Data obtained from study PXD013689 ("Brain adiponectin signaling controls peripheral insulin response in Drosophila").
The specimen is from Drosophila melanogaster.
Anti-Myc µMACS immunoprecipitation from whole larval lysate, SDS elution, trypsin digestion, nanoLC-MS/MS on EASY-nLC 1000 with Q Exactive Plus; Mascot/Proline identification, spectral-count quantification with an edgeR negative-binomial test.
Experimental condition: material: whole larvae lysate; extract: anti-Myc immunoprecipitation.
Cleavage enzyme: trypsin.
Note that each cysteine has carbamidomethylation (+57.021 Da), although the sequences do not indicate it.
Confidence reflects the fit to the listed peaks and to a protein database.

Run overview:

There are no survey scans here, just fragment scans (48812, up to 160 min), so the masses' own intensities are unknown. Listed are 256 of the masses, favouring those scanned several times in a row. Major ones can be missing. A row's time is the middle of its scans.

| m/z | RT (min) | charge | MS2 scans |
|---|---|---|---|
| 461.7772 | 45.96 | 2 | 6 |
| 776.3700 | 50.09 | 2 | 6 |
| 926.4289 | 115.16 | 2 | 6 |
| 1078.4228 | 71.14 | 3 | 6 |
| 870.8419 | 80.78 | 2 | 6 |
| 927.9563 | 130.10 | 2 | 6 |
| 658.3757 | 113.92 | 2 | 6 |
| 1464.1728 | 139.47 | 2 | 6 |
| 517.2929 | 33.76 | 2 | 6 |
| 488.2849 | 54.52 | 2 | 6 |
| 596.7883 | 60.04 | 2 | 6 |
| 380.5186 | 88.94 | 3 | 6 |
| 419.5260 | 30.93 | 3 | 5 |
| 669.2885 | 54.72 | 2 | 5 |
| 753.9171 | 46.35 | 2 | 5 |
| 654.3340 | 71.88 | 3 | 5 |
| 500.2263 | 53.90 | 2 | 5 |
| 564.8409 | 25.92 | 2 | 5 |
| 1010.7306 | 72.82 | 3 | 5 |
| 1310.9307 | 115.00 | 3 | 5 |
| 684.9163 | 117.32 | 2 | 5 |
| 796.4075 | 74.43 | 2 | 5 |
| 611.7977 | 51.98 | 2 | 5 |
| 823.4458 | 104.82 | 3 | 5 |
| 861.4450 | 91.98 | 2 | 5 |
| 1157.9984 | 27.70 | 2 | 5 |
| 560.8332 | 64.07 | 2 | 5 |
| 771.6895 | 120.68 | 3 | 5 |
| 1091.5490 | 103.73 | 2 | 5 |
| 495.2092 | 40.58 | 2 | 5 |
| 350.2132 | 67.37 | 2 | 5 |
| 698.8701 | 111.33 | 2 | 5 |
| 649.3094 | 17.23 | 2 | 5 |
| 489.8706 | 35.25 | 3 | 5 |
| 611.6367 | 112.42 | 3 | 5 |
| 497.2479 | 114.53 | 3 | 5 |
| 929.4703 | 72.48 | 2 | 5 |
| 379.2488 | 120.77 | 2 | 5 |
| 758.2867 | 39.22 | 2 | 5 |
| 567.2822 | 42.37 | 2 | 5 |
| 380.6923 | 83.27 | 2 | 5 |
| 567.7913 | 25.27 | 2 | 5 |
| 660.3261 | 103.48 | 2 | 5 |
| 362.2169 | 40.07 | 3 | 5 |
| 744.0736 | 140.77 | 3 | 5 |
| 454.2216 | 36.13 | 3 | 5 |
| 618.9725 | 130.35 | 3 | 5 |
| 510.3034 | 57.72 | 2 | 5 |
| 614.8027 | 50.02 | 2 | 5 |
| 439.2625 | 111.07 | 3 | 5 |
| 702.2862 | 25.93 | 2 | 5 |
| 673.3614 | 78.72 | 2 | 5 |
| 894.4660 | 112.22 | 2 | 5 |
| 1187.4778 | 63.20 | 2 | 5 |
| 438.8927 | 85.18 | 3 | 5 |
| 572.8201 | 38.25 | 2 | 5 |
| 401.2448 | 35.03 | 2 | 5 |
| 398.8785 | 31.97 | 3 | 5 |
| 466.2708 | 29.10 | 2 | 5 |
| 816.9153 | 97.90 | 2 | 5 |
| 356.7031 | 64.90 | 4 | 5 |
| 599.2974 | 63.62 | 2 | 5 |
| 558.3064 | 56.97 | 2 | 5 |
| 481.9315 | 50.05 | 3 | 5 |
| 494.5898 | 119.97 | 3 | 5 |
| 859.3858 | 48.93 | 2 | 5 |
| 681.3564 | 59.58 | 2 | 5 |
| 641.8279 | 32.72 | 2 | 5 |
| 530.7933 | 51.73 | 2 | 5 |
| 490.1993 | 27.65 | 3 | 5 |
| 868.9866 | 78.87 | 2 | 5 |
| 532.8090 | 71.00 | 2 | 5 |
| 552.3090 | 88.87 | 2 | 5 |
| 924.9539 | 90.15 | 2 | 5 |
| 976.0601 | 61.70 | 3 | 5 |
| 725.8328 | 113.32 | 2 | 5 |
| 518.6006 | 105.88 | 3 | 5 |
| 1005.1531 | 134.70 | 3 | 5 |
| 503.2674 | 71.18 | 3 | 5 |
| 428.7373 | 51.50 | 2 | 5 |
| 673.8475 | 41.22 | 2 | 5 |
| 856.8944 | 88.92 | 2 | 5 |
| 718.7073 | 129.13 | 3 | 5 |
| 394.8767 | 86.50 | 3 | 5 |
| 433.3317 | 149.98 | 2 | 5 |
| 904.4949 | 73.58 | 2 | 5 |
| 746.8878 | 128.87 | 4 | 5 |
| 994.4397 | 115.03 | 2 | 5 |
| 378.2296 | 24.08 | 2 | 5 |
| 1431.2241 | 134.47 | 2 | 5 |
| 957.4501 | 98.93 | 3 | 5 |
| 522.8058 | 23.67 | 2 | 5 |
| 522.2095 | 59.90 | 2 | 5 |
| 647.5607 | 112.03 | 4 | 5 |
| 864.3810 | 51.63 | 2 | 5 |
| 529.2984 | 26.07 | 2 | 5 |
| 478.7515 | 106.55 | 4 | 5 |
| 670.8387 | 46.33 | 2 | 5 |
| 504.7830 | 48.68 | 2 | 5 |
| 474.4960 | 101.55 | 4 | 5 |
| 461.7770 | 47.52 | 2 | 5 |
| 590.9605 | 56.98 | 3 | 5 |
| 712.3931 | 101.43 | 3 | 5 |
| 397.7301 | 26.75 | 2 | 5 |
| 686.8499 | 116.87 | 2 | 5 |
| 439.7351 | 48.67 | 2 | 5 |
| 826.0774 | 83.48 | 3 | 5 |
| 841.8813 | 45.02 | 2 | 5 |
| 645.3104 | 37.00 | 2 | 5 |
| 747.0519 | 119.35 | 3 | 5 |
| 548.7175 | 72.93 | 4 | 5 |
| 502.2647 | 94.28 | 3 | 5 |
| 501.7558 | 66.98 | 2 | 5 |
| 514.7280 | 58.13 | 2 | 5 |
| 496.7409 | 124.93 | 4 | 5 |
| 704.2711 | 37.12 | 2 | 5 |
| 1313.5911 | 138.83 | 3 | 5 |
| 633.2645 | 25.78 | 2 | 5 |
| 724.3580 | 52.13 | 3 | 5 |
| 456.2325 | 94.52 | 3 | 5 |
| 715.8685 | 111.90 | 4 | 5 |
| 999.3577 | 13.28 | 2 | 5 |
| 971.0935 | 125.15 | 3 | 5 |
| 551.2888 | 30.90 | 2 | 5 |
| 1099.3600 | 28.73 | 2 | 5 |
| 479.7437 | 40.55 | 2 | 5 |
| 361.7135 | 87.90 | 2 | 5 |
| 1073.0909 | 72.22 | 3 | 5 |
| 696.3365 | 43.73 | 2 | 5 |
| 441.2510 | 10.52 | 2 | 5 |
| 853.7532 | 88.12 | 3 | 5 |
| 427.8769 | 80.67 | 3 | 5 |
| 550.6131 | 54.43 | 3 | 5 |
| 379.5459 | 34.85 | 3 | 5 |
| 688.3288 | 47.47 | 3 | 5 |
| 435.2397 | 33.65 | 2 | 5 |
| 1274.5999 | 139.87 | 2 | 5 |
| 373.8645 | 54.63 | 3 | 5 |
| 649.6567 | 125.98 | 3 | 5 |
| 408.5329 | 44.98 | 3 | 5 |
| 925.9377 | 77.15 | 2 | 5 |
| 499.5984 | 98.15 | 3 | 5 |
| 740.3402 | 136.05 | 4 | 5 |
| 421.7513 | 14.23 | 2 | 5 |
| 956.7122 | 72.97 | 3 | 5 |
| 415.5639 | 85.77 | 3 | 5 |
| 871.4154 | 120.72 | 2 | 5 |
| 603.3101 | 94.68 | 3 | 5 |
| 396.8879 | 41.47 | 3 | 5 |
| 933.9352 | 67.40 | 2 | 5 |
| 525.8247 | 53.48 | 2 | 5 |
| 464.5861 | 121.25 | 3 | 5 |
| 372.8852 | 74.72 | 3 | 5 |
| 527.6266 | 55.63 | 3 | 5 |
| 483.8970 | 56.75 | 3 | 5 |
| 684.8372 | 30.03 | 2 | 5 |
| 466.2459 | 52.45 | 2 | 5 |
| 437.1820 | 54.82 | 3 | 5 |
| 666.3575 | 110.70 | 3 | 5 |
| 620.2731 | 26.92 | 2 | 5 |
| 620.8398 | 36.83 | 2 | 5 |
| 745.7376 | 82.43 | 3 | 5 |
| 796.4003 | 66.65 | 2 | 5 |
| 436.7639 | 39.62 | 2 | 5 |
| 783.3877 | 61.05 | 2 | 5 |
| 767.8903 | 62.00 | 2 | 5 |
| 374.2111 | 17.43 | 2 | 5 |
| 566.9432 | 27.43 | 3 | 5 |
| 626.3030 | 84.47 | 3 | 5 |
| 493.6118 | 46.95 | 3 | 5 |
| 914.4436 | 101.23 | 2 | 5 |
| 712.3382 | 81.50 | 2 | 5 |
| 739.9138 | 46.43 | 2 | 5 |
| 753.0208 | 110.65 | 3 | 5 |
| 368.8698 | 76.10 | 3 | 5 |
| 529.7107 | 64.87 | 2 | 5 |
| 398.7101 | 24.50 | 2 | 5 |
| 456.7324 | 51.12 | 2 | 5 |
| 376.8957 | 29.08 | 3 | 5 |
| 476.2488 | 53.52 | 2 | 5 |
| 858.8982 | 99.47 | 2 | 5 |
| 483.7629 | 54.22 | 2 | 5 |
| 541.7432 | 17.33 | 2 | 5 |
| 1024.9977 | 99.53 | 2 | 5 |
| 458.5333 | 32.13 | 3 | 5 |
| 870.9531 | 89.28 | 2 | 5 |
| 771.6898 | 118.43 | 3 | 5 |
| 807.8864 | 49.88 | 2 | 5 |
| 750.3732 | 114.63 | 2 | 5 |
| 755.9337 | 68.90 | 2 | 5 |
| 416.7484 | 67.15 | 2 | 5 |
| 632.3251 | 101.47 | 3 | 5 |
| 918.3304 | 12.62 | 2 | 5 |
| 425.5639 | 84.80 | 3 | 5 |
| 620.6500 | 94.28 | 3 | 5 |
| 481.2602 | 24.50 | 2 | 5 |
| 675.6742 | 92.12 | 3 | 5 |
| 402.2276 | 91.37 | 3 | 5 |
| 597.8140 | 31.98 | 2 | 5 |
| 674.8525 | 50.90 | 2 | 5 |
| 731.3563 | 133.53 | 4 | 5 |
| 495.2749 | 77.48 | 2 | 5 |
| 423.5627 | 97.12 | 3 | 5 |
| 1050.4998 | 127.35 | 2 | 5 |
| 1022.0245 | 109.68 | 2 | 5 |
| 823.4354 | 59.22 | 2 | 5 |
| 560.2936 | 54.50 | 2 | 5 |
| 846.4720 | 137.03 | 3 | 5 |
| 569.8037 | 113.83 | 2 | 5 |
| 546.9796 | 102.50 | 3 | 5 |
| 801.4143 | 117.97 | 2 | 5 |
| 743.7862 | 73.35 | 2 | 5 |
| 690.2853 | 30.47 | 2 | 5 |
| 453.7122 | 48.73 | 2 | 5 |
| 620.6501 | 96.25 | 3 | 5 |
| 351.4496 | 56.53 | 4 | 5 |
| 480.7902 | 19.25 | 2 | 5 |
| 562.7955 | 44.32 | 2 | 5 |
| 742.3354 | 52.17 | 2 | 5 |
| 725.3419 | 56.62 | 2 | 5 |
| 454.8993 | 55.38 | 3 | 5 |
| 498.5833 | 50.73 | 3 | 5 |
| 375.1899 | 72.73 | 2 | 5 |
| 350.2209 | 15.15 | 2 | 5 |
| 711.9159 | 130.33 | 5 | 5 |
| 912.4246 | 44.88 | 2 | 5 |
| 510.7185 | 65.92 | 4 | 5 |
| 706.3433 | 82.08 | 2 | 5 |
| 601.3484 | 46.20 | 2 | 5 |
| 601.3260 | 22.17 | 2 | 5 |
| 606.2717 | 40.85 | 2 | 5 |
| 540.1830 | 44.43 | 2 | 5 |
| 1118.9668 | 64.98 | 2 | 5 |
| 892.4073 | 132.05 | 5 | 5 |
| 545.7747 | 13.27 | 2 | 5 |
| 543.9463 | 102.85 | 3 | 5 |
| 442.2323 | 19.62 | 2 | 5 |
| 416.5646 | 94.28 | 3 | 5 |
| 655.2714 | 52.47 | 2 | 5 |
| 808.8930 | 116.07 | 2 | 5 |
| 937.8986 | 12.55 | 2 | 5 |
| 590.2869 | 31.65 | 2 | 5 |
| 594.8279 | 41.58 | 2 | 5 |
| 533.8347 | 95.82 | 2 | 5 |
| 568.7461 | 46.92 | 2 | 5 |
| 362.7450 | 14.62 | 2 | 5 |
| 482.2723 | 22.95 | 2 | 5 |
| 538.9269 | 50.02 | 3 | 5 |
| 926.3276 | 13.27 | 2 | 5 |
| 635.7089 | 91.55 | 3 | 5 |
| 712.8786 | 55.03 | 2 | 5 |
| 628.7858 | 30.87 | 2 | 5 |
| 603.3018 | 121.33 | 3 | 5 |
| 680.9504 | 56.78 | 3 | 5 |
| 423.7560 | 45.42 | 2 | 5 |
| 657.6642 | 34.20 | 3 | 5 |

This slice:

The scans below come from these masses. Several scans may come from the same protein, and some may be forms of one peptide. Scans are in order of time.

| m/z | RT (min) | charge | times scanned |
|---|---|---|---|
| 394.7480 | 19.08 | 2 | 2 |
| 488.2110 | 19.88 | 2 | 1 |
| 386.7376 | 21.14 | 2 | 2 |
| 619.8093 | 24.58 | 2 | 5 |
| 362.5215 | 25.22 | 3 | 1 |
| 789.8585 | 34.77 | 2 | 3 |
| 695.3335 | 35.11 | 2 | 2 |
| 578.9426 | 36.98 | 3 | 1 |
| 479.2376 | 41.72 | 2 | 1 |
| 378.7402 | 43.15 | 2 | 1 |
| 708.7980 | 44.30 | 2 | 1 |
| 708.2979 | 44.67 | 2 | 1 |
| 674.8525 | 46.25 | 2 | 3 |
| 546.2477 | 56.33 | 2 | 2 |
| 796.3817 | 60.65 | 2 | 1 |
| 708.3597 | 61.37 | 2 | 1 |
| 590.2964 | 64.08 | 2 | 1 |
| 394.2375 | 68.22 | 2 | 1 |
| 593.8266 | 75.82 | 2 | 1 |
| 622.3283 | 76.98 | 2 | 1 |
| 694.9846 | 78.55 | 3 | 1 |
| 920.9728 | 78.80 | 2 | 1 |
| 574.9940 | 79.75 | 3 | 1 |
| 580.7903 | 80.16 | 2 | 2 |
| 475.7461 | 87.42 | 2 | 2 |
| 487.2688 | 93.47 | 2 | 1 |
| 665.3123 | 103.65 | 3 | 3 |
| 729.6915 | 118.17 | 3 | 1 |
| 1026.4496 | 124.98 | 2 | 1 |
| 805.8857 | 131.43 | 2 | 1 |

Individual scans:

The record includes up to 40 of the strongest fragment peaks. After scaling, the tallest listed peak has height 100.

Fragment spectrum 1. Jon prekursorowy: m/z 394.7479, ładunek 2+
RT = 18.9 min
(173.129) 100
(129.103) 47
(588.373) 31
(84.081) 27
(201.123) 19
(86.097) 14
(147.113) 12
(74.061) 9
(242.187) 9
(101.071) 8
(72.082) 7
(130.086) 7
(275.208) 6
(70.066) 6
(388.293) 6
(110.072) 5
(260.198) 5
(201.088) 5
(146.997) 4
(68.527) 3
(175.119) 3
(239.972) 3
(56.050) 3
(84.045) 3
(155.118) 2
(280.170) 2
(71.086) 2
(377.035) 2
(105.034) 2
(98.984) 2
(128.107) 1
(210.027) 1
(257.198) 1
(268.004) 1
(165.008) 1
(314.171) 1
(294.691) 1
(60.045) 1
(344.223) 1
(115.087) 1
Suggested sequence: TVAELKK
Match probability: 80%
Other contenders: none in contention
Protein: Protein disulfide-isomerase (Q9TWZ1), if the peptide is right
What each peak is:
147.113 y1
275.208 y2
388.293 y3
588.373 y5
294.691 y5(2+)
344.223 y6(2+)
201.123 b2
129.103 y1-H2O
130.086 y1-NH3
257.198 y2-H2O
74.061 a1
173.129 a2
201.088 int. AE
242.187 int. LK
314.171 int. AEL
72.082 imm. V
84.045 imm. E-H2O
84.081 imm. K-NH3
86.097 imm. L/I

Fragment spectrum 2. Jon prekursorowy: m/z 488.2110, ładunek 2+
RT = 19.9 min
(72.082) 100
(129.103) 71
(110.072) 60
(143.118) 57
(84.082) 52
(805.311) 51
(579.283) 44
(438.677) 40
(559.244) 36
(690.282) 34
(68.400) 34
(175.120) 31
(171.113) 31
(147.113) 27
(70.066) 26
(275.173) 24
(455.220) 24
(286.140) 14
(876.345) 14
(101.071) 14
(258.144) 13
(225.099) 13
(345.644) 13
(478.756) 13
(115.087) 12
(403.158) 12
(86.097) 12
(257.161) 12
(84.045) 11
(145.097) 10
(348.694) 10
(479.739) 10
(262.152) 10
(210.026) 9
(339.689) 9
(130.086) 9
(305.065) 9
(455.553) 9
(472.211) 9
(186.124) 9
Suggested sequence: VADMSHCR
Match probability: 99%
Other contenders: none in contention
Protein: ATP-dependent RNA helicase me31b (me31B, P23128)
What each peak is:
175.120 y1
472.211 y3
559.244 y4
690.282 y5
345.644 y5(2+)
805.311 y6
403.158 y6(2+)
876.345 y7
438.677 y7(2+)
171.113 b2
286.140 b3
143.118 a2
258.144 a3
225.099 int. SH
72.082 imm. V
110.072 imm. H

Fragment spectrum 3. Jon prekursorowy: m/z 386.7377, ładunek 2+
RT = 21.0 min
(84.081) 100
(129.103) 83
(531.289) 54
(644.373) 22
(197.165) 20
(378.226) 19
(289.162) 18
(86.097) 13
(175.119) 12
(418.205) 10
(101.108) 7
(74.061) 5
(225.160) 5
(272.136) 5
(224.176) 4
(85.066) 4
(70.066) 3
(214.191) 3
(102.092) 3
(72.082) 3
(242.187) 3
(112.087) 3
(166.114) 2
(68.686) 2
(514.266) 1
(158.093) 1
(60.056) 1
Suggested sequence: no peptide assigned

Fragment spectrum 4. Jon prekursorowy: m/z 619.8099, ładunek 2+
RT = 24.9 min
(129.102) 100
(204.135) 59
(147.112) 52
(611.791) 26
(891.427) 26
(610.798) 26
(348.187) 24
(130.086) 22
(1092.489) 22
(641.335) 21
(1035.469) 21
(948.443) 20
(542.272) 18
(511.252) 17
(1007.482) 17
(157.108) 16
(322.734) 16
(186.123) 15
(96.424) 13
Suggested sequence: RQQEVSYGSGK
Match probability: 99%
Other contenders: none in contention
Protein: Jabba, isoform C (Jabba, B7YZK5)
What each peak is:
147.112 y1
204.135 y2
348.187 y4
511.252 y5
542.272 b4
641.335 b5
891.427 b7
948.443 b8
1035.469 b9
1092.489 b10
129.102 y1-H2O
130.086 y1-NH3
186.123 y2-H2O
1007.482 a9
610.798 parent-H2O(2+)

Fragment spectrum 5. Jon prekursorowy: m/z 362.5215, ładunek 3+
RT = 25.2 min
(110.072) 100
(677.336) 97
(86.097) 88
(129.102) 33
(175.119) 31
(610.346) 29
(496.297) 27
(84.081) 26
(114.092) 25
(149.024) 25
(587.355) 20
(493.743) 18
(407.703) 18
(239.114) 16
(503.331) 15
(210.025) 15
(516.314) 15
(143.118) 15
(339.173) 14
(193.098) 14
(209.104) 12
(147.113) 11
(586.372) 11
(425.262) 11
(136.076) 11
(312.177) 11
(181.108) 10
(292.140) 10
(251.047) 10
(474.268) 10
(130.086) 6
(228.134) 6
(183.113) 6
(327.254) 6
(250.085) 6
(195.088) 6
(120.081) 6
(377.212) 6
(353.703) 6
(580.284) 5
Suggested sequence: VATHPNYQR
Match probability: 99%
Other contenders: none in contention
Protein: RNA cytidine acetyltransferase (l(1)G0020, Q9W3C1)
What each peak is:
175.119 y1
580.284 y4
677.336 y5
339.173 y5(2+)
407.703 y6(2+)
493.743 y8(2+)
143.118 a2
110.072 imm. H
136.076 imm. Y

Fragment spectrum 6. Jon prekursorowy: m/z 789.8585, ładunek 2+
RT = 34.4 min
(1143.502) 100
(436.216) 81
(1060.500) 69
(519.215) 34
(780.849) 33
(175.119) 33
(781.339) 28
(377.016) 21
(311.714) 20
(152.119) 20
Suggested sequence: AMCRPGVQQDSSSR
Match probability: 60%
Other contenders: none in contention
Protein: Jabba, isoform C (Jabba, B7YZK5), if the peptide is right
What each peak is:
175.119 y1
436.216 y4
1060.500 y10
519.215 b4
1143.502 b10
780.849 parent-H2O(2+)
781.339 parent-NH3(2+)

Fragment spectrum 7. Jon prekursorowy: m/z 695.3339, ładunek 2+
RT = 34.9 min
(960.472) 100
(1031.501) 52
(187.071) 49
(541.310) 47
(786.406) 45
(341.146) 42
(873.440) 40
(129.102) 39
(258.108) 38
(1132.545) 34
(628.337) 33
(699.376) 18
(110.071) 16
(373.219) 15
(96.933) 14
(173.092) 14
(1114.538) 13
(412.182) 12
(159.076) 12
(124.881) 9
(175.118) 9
Suggested sequence: DAATASSSASPAPTR
Match probability: 99%
Other contenders: none in contention
Protein: Piezo-type mechanosensitive ion channel component (Piezo, M9MSG8)
What each peak is:
175.118 y1
373.219 y3
541.310 y5
628.337 y6
699.376 y7
786.406 y8
873.440 y9
960.472 y10
1031.501 y11
1132.545 y12
187.071 b2
258.108 b3
1114.538 y12-H2O
341.146 b4-H2O
412.182 b5-H2O
159.076 a2
173.092 int. AT

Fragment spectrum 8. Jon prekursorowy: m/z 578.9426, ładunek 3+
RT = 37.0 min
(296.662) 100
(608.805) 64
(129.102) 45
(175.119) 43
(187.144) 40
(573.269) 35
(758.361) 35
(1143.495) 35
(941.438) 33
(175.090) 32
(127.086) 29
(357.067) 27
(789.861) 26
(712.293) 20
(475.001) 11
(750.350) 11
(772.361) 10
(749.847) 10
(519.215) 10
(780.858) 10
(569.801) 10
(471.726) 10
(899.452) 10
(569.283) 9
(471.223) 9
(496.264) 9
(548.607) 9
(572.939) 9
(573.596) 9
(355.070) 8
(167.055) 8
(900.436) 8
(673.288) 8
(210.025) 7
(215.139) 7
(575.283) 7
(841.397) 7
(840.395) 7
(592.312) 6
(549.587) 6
Suggested sequence: AMCRPGVQQDSSSRR
Match probability: 90%
Other contenders: none in contention
Protein: Jabba, isoform C (Jabba, B7YZK5)
What each peak is:
175.119 y1
592.312 y5
296.662 y5(2+)
608.805 y11(2+)
519.215 b4
673.288 b6
772.361 b7
1143.495 b10
780.858 b14(2+)
575.283 y5-NH3
758.361 y13-NH3(2+)
175.090 a2
572.939 parent-H2O(3+)
573.269 parent-NH3(3+)
471.223 int. VQQD

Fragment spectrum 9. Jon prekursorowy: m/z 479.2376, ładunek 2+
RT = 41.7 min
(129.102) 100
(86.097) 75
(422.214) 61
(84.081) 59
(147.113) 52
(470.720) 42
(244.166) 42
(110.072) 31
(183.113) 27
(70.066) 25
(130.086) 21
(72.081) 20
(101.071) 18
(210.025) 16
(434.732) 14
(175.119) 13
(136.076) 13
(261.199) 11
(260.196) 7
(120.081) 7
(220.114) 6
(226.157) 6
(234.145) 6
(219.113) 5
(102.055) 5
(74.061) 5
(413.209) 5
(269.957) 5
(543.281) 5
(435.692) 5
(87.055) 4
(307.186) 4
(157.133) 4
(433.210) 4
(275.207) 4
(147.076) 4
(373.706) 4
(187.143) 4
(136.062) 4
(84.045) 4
Suggested sequence: unassigned

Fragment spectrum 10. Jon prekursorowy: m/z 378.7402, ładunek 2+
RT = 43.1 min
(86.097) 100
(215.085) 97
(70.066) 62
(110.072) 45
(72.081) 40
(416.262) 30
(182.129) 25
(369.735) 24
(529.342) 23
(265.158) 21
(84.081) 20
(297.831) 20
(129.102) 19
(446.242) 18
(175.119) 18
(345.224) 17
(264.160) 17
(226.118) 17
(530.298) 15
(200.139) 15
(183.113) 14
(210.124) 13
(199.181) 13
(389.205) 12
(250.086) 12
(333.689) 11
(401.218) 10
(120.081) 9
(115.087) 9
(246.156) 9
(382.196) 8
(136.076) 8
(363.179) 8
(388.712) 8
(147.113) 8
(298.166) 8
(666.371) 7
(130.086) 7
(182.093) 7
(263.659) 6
Suggested sequence: QVIAVAR
Match probability: 85%
Other contenders: none in contention
What each peak is:
175.119 y1
246.156 y2
345.224 y3
416.262 y4
529.342 y5
210.124 b2-H2O
200.139 a2
369.735 parent-H2O(2+)
72.081 imm. V
86.097 imm. L/I

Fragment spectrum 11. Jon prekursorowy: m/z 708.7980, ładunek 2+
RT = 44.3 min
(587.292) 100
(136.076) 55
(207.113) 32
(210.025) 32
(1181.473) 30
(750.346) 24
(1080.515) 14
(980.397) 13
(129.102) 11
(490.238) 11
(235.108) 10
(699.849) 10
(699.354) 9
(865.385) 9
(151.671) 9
Suggested sequence: YASNDDYPGGSNR with an M+1 precursor
Match probability: 99%
Other contenders: none in contention
Protein: Piezo-type mechanosensitive ion channel component (Piezo, M9MSG8)
What each peak is:
490.238 y5
587.292 y6
750.346 y7
865.385 y8
980.397 y9
1181.473 y11
235.108 b2
207.113 a2
136.076 imm. Y

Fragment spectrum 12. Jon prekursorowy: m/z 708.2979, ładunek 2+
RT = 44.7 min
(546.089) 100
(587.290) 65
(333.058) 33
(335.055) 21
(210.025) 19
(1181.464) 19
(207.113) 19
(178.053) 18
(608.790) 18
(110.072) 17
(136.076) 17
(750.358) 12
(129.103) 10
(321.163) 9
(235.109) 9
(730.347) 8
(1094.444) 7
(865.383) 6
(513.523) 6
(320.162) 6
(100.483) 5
Suggested sequence: YASNDDYPGGSNR
Match probability: 90%
Other contenders: none in contention
Protein: Piezo-type mechanosensitive ion channel component (Piezo, M9MSG8)
What each peak is:
587.290 y6
750.358 y7
865.383 y8
1094.444 y10
1181.464 y11
235.109 b2
207.113 a2
136.076 imm. Y

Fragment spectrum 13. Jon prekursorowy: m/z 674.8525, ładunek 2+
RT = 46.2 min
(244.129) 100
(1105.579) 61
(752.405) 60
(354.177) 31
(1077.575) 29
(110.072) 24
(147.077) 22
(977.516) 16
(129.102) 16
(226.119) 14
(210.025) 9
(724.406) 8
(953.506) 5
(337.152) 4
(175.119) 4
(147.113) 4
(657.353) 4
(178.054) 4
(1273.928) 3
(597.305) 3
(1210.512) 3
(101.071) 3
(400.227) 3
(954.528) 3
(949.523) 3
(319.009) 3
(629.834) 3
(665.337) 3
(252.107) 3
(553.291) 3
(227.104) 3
Suggested sequence: RPEQLQPQQPQ
Match probability: 90%
Other contenders: none in contention
Protein: Piezo-type mechanosensitive ion channel component (Piezo, M9MSG8)
What each peak is:
147.077 y1
244.129 y2
597.305 y5
752.405 b6
977.516 b8
1105.579 b9
553.291 b9(2+)
226.119 y2-H2O
227.104 y2-NH3
354.177 y3-H2O
724.406 a6
949.523 a8
1077.575 a9
101.071 imm. Q

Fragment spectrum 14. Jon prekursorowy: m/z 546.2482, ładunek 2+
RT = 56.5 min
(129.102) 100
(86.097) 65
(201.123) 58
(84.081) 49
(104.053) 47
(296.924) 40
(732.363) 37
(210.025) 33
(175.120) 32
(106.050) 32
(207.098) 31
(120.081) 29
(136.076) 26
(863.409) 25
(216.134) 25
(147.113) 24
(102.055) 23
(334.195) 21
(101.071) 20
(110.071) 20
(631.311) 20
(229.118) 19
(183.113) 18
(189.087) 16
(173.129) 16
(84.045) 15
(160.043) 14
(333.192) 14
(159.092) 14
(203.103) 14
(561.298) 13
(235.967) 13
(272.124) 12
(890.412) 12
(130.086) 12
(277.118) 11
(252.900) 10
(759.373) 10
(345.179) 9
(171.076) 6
Suggested sequence: SKEYFETTS
Match probability: 99%
Other contenders: none in contention
Protein: Peroxiredoxin 2 (Prx2, Q9V3P0)
What each peak is:
106.050 y1
207.098 y2
216.134 b2
345.179 b3
189.087 y2-H2O
84.045 imm. E-H2O
84.081 imm. K-NH3
102.055 imm. E
120.081 imm. F
136.076 imm. Y

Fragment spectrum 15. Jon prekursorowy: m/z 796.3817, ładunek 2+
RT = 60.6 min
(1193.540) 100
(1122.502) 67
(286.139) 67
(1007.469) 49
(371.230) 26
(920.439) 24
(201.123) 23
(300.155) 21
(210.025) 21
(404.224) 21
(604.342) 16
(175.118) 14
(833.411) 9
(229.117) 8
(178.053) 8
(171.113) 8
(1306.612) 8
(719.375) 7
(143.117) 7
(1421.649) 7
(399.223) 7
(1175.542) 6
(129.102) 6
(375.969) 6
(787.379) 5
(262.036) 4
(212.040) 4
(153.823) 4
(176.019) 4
Suggested sequence: VADIADSSNDTVTQR
Match probability: 99%
Other contenders: none in contention
Protein: Probable ATP-dependent RNA helicase DDX56 (Ddx56, Q9VRI0)
What each peak is:
175.118 y1
404.224 y3
604.342 y5
719.375 y6
833.411 y7
920.439 y8
1007.469 y9
1122.502 y10
1193.540 y11
1306.612 y12
1421.649 y13
171.113 b2
286.139 b3
399.223 b4
143.117 a2
371.230 a4
787.379 parent-H2O(2+)
201.123 int. TV
229.117 int. DI
300.155 int. ADI

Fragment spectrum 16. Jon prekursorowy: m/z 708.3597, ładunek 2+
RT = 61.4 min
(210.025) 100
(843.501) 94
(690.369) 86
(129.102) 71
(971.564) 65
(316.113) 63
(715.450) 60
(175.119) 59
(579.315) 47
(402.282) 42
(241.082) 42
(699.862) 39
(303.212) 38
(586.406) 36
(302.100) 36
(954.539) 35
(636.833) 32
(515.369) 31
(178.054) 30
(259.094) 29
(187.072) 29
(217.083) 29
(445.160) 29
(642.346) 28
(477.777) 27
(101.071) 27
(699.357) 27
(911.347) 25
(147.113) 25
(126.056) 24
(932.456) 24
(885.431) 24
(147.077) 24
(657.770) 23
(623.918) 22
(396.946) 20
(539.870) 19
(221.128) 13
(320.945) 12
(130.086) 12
Suggested sequence: [Acetyl]-TDGEQQEALVKR
Match probability: 99%
Other contenders: none in contention
Protein: Related to the N terminus of tre oncogene, isoform A (RN-tre, A1Z9K4)
What each peak is:
175.119 y1
303.212 y2
402.282 y3
515.369 y4
586.406 y5
715.450 y6
843.501 y7
971.564 y8
579.315 y10(2+)
636.833 y11(2+)
259.094 b2
316.113 b3
445.160 b4
954.539 y8-NH3
477.777 y8-NH3(2+)
241.082 b2-H2O
699.357 parent-H2O(2+)
187.072 int. GE
302.100 int. DGE
101.071 imm. Q
699.862 parent-H2O(2+) iso1

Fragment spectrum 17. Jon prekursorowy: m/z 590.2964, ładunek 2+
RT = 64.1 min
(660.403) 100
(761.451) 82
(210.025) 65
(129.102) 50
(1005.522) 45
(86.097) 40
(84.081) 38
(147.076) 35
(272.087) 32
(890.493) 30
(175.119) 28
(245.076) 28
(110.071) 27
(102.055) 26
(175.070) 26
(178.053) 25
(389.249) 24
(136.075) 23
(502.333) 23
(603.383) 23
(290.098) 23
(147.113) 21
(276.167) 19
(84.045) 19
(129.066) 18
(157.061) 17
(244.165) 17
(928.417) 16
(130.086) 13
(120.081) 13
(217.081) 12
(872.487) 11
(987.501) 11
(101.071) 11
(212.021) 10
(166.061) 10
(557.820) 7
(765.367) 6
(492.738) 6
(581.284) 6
Suggested sequence: SSDETGTLLTR
Match probability: 99%
Other contenders: none in contention
Protein: LD45607p (CG31879, Q7KTG0)
What each peak is:
175.119 y1
276.167 y2
389.249 y3
502.333 y4
603.383 y5
660.403 y6
761.451 y7
890.493 y8
1005.522 y9
175.070 b2
290.098 b3
872.487 y8-H2O
987.501 y9-H2O
157.061 b2-H2O
272.087 b3-H2O
147.076 a2
217.081 int. DE-CO
245.076 int. DE
84.045 imm. E-H2O
86.097 imm. L/I
102.055 imm. E

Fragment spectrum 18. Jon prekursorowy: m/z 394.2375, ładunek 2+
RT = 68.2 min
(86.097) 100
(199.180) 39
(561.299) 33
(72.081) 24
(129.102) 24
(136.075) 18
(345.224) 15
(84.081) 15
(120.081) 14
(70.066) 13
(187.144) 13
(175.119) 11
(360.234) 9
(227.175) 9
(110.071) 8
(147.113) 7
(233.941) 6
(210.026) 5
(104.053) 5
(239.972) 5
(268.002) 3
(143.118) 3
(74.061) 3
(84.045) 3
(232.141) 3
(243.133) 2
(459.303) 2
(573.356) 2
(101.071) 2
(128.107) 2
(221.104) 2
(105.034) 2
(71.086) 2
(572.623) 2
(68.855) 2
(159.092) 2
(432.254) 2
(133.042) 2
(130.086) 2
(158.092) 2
Suggested sequence: LLESLGR
Match probability: 50%
Other contenders: LITDLGR (confidence 20%)
Protein: LD45607p (CG31879, Q7KTG0), if the peptide is right
What each peak is (top candidate):
175.119 y1
232.141 y2
345.224 y3
432.254 y4
561.299 y5
227.175 b2
158.092 y1-NH3
199.180 a2
243.133 int. LE
84.045 imm. E-H2O
86.097 imm. L/I

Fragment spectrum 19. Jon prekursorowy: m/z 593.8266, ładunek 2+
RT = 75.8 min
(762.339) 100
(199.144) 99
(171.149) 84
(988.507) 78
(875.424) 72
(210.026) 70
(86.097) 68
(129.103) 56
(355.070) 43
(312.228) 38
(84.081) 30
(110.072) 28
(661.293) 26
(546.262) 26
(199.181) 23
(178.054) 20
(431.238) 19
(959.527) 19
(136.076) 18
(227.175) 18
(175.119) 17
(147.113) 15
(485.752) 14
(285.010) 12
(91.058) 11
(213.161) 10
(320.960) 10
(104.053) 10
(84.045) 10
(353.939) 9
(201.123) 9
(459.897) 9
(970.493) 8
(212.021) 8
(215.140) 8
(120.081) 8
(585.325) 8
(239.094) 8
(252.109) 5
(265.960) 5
Suggested sequence: VVLLTDDAANR
Match probability: 99%
Other contenders: none in contention
Protein: Exosome complex exonuclease RRP44 (Dis3-RA, I1WYH0)
What each peak is:
175.119 y1
431.238 y4
546.262 y5
661.293 y6
762.339 y7
875.424 y8
988.507 y9
199.144 b2
312.228 b3
970.493 y9-H2O
485.752 y9-H2O(2+)
171.149 a2
199.181 int. LL-CO
213.161 int. VL
215.140 int. LT
227.175 int. LL
86.097 imm. L/I

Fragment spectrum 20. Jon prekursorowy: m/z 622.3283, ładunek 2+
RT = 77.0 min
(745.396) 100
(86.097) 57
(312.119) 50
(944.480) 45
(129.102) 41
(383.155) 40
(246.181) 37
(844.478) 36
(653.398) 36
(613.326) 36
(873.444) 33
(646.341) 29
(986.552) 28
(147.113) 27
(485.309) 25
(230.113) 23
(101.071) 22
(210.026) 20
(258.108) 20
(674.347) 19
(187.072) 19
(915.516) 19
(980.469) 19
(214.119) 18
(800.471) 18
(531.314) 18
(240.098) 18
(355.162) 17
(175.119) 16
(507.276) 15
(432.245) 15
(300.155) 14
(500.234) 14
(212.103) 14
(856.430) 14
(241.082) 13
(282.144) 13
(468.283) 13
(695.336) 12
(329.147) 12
Suggested sequence: QEAAVVDVADVK
Match probability: 99%
Other contenders: none in contention
Protein: GH04282p (WUN-like, Q9VNT8)
What each peak is:
147.113 y1
246.181 y2
432.245 y4
531.314 y5
646.341 y6
844.478 y8
915.516 y9
986.552 y10
258.108 b2
329.147 b3
129.102 y1-H2O
240.098 b2-H2O
241.082 b2-NH3
312.119 b3-NH3
383.155 b4-NH3
695.336 b7-H2O
980.469 b10-H2O
101.071 a1
230.113 a2
613.326 parent-H2O(2+)
Probably mixed in: EGIAQAEQEIR, 2+, precursor 622.31. Ions: y1 175.119, b2 187.072, b3 300.155, y5 674.347, y7 873.444, y8 944.480

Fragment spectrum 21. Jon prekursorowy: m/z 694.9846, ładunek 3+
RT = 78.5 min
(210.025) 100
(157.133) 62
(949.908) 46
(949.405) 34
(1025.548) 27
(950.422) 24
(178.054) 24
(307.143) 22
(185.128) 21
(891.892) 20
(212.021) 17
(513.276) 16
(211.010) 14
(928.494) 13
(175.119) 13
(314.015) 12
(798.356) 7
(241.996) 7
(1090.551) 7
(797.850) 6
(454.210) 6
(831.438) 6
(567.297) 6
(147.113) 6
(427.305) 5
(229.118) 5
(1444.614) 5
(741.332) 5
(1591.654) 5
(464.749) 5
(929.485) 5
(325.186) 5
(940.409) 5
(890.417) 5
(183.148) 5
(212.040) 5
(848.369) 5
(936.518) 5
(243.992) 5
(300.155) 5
Suggested sequence: no confident match

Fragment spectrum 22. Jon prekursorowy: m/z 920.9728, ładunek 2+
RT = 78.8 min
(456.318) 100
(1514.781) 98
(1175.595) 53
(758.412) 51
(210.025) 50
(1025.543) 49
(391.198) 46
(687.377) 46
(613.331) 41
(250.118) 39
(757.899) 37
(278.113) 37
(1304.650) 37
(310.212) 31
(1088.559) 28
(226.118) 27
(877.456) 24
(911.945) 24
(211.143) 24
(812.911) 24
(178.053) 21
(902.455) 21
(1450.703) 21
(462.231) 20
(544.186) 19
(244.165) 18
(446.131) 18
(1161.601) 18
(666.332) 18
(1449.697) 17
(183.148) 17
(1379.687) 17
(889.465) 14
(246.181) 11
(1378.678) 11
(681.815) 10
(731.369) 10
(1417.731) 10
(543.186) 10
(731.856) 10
Suggested sequence: TPQPLESGSSVAPSVTQR
Match probability: 90%
Other contenders: none in contention
Protein: Piezo-type mechanosensitive ion channel component (Piezo, M9MSG8)
What each peak is:
687.377 y6
758.412 y7
1088.559 y11
1175.595 y12
1304.650 y13
1417.731 y14
1514.781 y15
757.899 y15(2+)
812.911 y16-H2O(2+)

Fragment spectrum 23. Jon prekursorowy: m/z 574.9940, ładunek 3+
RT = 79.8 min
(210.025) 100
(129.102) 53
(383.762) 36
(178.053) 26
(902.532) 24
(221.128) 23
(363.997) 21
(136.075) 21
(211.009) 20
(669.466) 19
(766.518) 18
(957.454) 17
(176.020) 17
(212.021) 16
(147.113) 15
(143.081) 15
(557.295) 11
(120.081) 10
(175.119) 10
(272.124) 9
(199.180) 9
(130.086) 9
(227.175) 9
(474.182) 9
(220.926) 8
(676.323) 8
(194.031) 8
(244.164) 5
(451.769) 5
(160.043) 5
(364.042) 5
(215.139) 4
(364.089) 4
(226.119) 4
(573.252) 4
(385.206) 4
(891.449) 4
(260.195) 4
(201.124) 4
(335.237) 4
Suggested sequence: AAEIVKDDDPPIKLAK
Match probability: 90%
Other contenders: none in contention
Protein: Protein disulfide-isomerase (Q9TWZ1)
What each peak is:
147.113 y1
669.466 y6
335.237 y6(2+)
766.518 y7
383.762 y7(2+)
143.081 b2
272.124 b3
385.206 b4
957.454 b9
129.102 y1-H2O
130.086 y1-NH3
201.124 y2-NH3
474.182 int. KDDD

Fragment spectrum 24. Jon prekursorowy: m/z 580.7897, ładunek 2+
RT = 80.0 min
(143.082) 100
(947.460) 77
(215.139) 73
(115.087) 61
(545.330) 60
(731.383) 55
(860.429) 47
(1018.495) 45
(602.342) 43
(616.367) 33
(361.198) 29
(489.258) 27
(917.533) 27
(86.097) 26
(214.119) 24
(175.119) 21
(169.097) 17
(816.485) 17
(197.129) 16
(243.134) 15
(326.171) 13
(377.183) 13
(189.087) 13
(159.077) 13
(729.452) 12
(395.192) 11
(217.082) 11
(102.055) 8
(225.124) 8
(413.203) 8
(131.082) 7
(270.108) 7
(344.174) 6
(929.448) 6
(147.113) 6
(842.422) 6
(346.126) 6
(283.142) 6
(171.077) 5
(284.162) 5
Suggested sequence: AAASEELQWR
Match probability: 99%
Other contenders: none in contention
Protein: GH04282p (WUN-like, Q9VNT8)
What each peak is:
175.119 y1
361.198 y2
489.258 y3
602.342 y4
731.383 y5
860.429 y6
947.460 y7
1018.495 y8
143.082 b2
214.119 b3
344.174 y2-NH3
842.422 y6-H2O
929.448 y7-H2O
283.142 b4-H2O
115.087 a2
131.082 int. AS-CO
159.077 int. AS
189.087 int. SE-CO
217.082 int. SE
346.126 int. SEE
86.097 imm. L/I
102.055 imm. E
Probably mixed in: EITSLAPSTIK, 2+, precursor 580.34. Ions: y1 147.113, b2 243.134, y5 545.330, y6 616.367, y7 729.452, y8 816.485, y9 917.533

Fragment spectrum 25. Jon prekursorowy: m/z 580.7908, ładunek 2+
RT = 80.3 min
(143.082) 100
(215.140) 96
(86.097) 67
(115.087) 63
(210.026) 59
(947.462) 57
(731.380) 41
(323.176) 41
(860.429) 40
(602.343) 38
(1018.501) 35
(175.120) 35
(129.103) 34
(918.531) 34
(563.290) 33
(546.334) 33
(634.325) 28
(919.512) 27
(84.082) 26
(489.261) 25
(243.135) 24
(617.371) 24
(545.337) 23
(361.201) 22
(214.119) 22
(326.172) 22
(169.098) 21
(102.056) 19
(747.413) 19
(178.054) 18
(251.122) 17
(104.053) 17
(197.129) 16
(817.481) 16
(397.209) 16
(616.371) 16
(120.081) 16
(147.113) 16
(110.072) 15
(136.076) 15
Same precursor as scan 24 and at about the same time. The peaks in common include that scan's y1, y2, y3, y4, y5, y6, y7 and y8.
Suggested sequence: AAASEELQWR
Match probability: 99%
Other contenders: none in contention
Protein: GH04282p (WUN-like, Q9VNT8)
What each peak is:
175.120 y1
361.201 y2
489.261 y3
602.343 y4
731.380 y5
860.429 y6
947.462 y7
1018.501 y8
143.082 b2
214.119 b3
115.087 a2
215.140 int. EL-CO
243.135 int. EL
86.097 imm. L/I
102.056 imm. E

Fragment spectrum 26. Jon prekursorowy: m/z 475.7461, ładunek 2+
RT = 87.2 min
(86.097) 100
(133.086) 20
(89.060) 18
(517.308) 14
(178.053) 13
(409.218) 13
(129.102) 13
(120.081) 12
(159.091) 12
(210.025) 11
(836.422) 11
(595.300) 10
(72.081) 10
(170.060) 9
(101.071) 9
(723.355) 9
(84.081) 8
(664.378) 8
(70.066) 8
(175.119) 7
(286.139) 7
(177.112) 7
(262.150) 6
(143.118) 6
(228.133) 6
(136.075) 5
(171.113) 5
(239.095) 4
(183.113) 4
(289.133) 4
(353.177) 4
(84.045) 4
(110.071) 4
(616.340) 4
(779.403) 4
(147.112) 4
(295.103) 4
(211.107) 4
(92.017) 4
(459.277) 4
Suggested sequence: LNQWFSR
Match probability: 99%
Other contenders: none in contention
Protein: Jabba, isoform C (Jabba, B7YZK5)
What each peak is:
175.119 y1
262.150 y2
409.218 y3
595.300 y4
723.355 y5
228.133 b2
353.177 y5-H2O(2+)
211.107 b2-NH3
84.045 imm. Q-NH3
86.097 imm. L/I
101.071 imm. Q
120.081 imm. F
159.091 imm. W

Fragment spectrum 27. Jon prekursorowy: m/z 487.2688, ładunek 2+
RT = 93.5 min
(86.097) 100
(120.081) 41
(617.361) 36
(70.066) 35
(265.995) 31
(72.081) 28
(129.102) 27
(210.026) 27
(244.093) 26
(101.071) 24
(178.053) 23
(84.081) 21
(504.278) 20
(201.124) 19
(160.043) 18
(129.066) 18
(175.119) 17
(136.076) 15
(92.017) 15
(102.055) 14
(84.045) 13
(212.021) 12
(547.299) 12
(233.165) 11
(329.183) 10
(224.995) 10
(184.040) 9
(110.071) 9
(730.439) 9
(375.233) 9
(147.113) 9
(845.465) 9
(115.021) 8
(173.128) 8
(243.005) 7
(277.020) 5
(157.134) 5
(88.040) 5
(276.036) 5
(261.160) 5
Suggested sequence: GADIIESLR
Match probability: 99%
Other contenders: none in contention
Protein: Piezo-type mechanosensitive ion channel component (Piezo, M9MSG8)
What each peak is:
175.119 y1
375.233 y3
504.278 y4
617.361 y5
730.439 y6
845.465 y7
129.066 b2
244.093 b3
101.071 a2
84.045 imm. E-H2O
86.097 imm. L/I
88.040 imm. D
102.055 imm. E

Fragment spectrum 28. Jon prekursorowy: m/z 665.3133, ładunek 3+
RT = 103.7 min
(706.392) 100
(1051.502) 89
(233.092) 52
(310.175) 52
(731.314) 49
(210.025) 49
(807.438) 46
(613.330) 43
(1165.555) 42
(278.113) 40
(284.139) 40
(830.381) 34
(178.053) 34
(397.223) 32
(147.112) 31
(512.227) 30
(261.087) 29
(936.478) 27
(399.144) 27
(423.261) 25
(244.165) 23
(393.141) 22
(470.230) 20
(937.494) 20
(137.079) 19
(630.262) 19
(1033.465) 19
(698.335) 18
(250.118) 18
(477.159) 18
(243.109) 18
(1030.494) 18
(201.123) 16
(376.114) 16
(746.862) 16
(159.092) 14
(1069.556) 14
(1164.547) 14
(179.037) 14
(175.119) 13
Suggested sequence: GGQQMPHDLSLVTCHISN
Match probability: 90%
Other contenders: none in contention
Protein: GH04282p (WUN-like, Q9VNT8)
What each peak is:
470.230 y4
630.262 y5
731.314 y6
830.381 y7
1030.494 y9
698.335 y12(2+)
746.862 y13(2+)
243.109 b3
1164.547 b11
1033.465 b10-H2O

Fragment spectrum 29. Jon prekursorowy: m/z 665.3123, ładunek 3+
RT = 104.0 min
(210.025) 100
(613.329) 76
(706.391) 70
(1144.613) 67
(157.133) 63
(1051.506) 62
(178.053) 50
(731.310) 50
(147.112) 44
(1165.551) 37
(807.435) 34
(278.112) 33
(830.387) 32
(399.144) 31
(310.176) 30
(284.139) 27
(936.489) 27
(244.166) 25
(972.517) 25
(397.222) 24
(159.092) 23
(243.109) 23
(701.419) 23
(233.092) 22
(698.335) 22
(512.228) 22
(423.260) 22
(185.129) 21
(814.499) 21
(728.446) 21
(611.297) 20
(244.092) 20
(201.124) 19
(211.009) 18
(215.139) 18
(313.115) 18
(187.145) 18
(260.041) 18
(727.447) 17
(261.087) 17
The same precursor as scan 28 and at about the same time. Recurring here: that scan's b3, y6, y7 and y12(2+).
Suggested sequence: GGQQMPHDLSLVTCHISN
Match probability: 60%
Other contenders: none in contention
Protein: GH04282p (WUN-like, Q9VNT8), if the peptide is right
What each peak is:
731.310 y6
830.387 y7
698.335 y12(2+)
243.109 b3

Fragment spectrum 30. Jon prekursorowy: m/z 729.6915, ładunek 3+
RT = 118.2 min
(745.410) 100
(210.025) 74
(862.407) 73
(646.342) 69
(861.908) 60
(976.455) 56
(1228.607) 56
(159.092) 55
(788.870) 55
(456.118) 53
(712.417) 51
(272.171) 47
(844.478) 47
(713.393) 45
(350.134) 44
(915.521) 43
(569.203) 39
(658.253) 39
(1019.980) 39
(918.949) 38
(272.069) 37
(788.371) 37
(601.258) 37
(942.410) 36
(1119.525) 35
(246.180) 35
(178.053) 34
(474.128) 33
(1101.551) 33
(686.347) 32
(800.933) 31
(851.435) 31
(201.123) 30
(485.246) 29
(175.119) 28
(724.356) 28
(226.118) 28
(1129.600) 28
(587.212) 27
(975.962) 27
Compared with scan 20, this peptide measures about 943.41 Da heavier. Recurring here: scan 20's y2, y6, y8 and y9.
Suggested sequence: CQ[Ammonia-loss]DSLASAKQEAAVVDVADVK
Match probability: 75%
Other contenders: none in contention
Protein: GH04282p (WUN-like, Q9VNT8), if the peptide is right
What each peak is:
246.180 y2
646.342 y6
745.410 y7
844.478 y8
915.521 y9
800.933 y16(2+)
272.069 b2
474.128 b4
587.212 b5
658.253 b6
601.258 b11(2+)
713.393 y14-NH3(2+)
456.118 b4-H2O
569.203 b5-H2O

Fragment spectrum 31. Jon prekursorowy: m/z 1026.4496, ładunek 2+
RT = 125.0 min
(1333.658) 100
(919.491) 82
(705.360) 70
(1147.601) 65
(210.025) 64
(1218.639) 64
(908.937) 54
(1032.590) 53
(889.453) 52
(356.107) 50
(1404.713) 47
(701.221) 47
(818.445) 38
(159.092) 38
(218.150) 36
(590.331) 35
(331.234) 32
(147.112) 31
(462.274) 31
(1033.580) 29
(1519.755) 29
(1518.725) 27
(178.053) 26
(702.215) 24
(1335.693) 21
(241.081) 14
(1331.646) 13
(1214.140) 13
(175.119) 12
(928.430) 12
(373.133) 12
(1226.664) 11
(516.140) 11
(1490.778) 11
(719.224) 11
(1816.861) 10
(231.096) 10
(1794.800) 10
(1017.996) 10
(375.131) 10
Suggested sequence: EEDCNADADLTIDQMLAK
Match probability: 99%
Other contenders: none in contention
Protein: Jabba, isoform C (Jabba, B7YZK5)
What each peak is:
147.112 y1
218.150 y2
331.234 y3
462.274 y4
590.331 y5
705.360 y6
818.445 y7
919.491 y8
1147.601 y10
1218.639 y11
1333.658 y12
1404.713 y13
719.224 b6
241.081 b2-H2O
356.107 b3-H2O
516.140 b4-H2O
701.221 b6-H2O
231.096 a2
373.133 int. ADAD
375.131 int. DQM

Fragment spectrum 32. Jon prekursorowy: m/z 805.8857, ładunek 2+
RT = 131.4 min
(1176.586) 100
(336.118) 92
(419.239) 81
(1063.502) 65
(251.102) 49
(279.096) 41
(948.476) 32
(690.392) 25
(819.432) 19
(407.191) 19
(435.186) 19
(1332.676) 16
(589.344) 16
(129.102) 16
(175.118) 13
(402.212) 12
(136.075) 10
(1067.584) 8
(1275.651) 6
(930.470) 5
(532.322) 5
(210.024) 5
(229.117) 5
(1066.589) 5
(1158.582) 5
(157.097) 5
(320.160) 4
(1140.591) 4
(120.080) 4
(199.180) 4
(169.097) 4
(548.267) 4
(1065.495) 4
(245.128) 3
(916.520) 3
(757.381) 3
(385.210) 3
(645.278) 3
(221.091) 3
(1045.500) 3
Suggested sequence: DYGVLDEETGIPFR
Match probability: 99%
Other contenders: none in contention
Protein: Peroxiredoxin 2 (Prx2, Q9V3P0)
What each peak is:
175.118 y1
419.239 y3
532.322 y4
589.344 y5
690.392 y6
819.432 y7
948.476 y8
1063.502 y9
1176.586 y10
1275.651 y11
1332.676 y12
279.096 b2
336.118 b3
435.186 b4
548.267 b5
402.212 y3-NH3
930.470 y8-H2O
1045.500 y9-H2O
1158.582 y10-H2O
251.102 a2
407.191 a4
129.102 int. GV-CO
157.097 int. GV
221.091 int. YG
229.117 int. LD
245.128 int. PF
320.160 int. YGV
385.210 int. GVLD
120.080 imm. F
136.075 imm. Y

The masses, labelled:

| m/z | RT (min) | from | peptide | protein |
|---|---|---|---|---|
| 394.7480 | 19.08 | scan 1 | TVAELKK (uncertain) | Protein disulfide-isomerase (Q9TWZ1), if the peptide is right |
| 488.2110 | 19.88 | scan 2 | VADMSHCR | me31B |
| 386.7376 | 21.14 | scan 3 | unlabelled | - |
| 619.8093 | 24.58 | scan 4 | RQQEVSYGSGK | Jabba |
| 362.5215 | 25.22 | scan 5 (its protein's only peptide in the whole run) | VATHPNYQR | l(1)G0020 (rests on one peptide) |
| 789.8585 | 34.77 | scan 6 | AMCRPGVQQDSSSR (uncertain) | Jabba, if the peptide is right |
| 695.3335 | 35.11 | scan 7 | DAATASSSASPAPTR | Piezo |
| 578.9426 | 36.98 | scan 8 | AMCRPGVQQDSSSRR | Jabba |
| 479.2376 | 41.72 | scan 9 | unlabelled | - |
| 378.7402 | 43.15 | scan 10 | QVIAVAR | - |
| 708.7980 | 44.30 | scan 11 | YASNDDYPGGSNR with an M+1 precursor | Piezo |
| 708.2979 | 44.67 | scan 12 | YASNDDYPGGSNR | Piezo |
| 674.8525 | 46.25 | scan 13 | RPEQLQPQQPQ | Piezo |
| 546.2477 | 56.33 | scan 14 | SKEYFETTS | Prx2 |
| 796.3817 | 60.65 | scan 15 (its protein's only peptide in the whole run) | VADIADSSNDTVTQR | Ddx56 (rests on one peptide) |
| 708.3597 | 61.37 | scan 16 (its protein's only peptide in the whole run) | [Acetyl]-TDGEQQEALVKR | RN-tre (rests on one peptide) |
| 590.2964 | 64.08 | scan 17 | SSDETGTLLTR | LD45607p (Q7KTG0) |
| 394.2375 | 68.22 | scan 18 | LLESLGR (uncertain) | LD45607p (Q7KTG0), if the peptide is right |
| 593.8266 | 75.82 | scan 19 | VVLLTDDAANR | Dis3-RA |
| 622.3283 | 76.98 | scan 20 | QEAAVVDVADVK | WUN-like |
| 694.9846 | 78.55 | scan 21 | unlabelled | - |
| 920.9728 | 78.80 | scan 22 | TPQPLESGSSVAPSVTQR | Piezo |
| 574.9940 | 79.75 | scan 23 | AAEIVKDDDPPIKLAK | Protein disulfide-isomerase (Q9TWZ1) |
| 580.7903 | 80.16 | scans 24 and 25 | AAASEELQWR | WUN-like |
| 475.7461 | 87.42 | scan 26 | LNQWFSR | Jabba |
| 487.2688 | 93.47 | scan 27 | GADIIESLR | Piezo |
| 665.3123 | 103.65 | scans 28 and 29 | GGQQMPHDLSLVTCHISN | WUN-like |
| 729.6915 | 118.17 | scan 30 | CQ[Ammonia-loss]DSLASAKQEAAVVDVADVK (uncertain) | WUN-like, if the peptide is right |
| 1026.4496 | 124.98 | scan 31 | EEDCNADADLTIDQMLAK | Jabba |
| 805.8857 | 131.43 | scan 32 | DYGVLDEETGIPFR | Prx2 |

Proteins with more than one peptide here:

- Scans 4, 8, 26 and 31: 4 peptides of Jabba, isoform C (Jabba, B7YZK5). These scans cover residues 147-157, 163-184 and 204-221 of its 560 residues. Scan 6 may belong here too.
- Scans 7, 11, 12, 13, 22 and 27: 5 peptides of Piezo-type mechanosensitive ion channel component (Piezo, M9MSG8). These scans cover residues 360-377, 1104-1116, 1320-1328, 1464-1478 and 2541-2551 of its 2551 residues.
- Scans 14 and 32: 2 peptides of Peroxiredoxin 2 (Prx2, Q9V3P0). These scans cover residues 110-123 and 186-194 of its 194 residues.
- Scans 20, 24, 25 and 28: 3 peptides of GH04282p (WUN-like, Q9VNT8). These scans cover residues 257-266 and 276-305 of its 305 residues. Scans 29 and 30 may belong here too.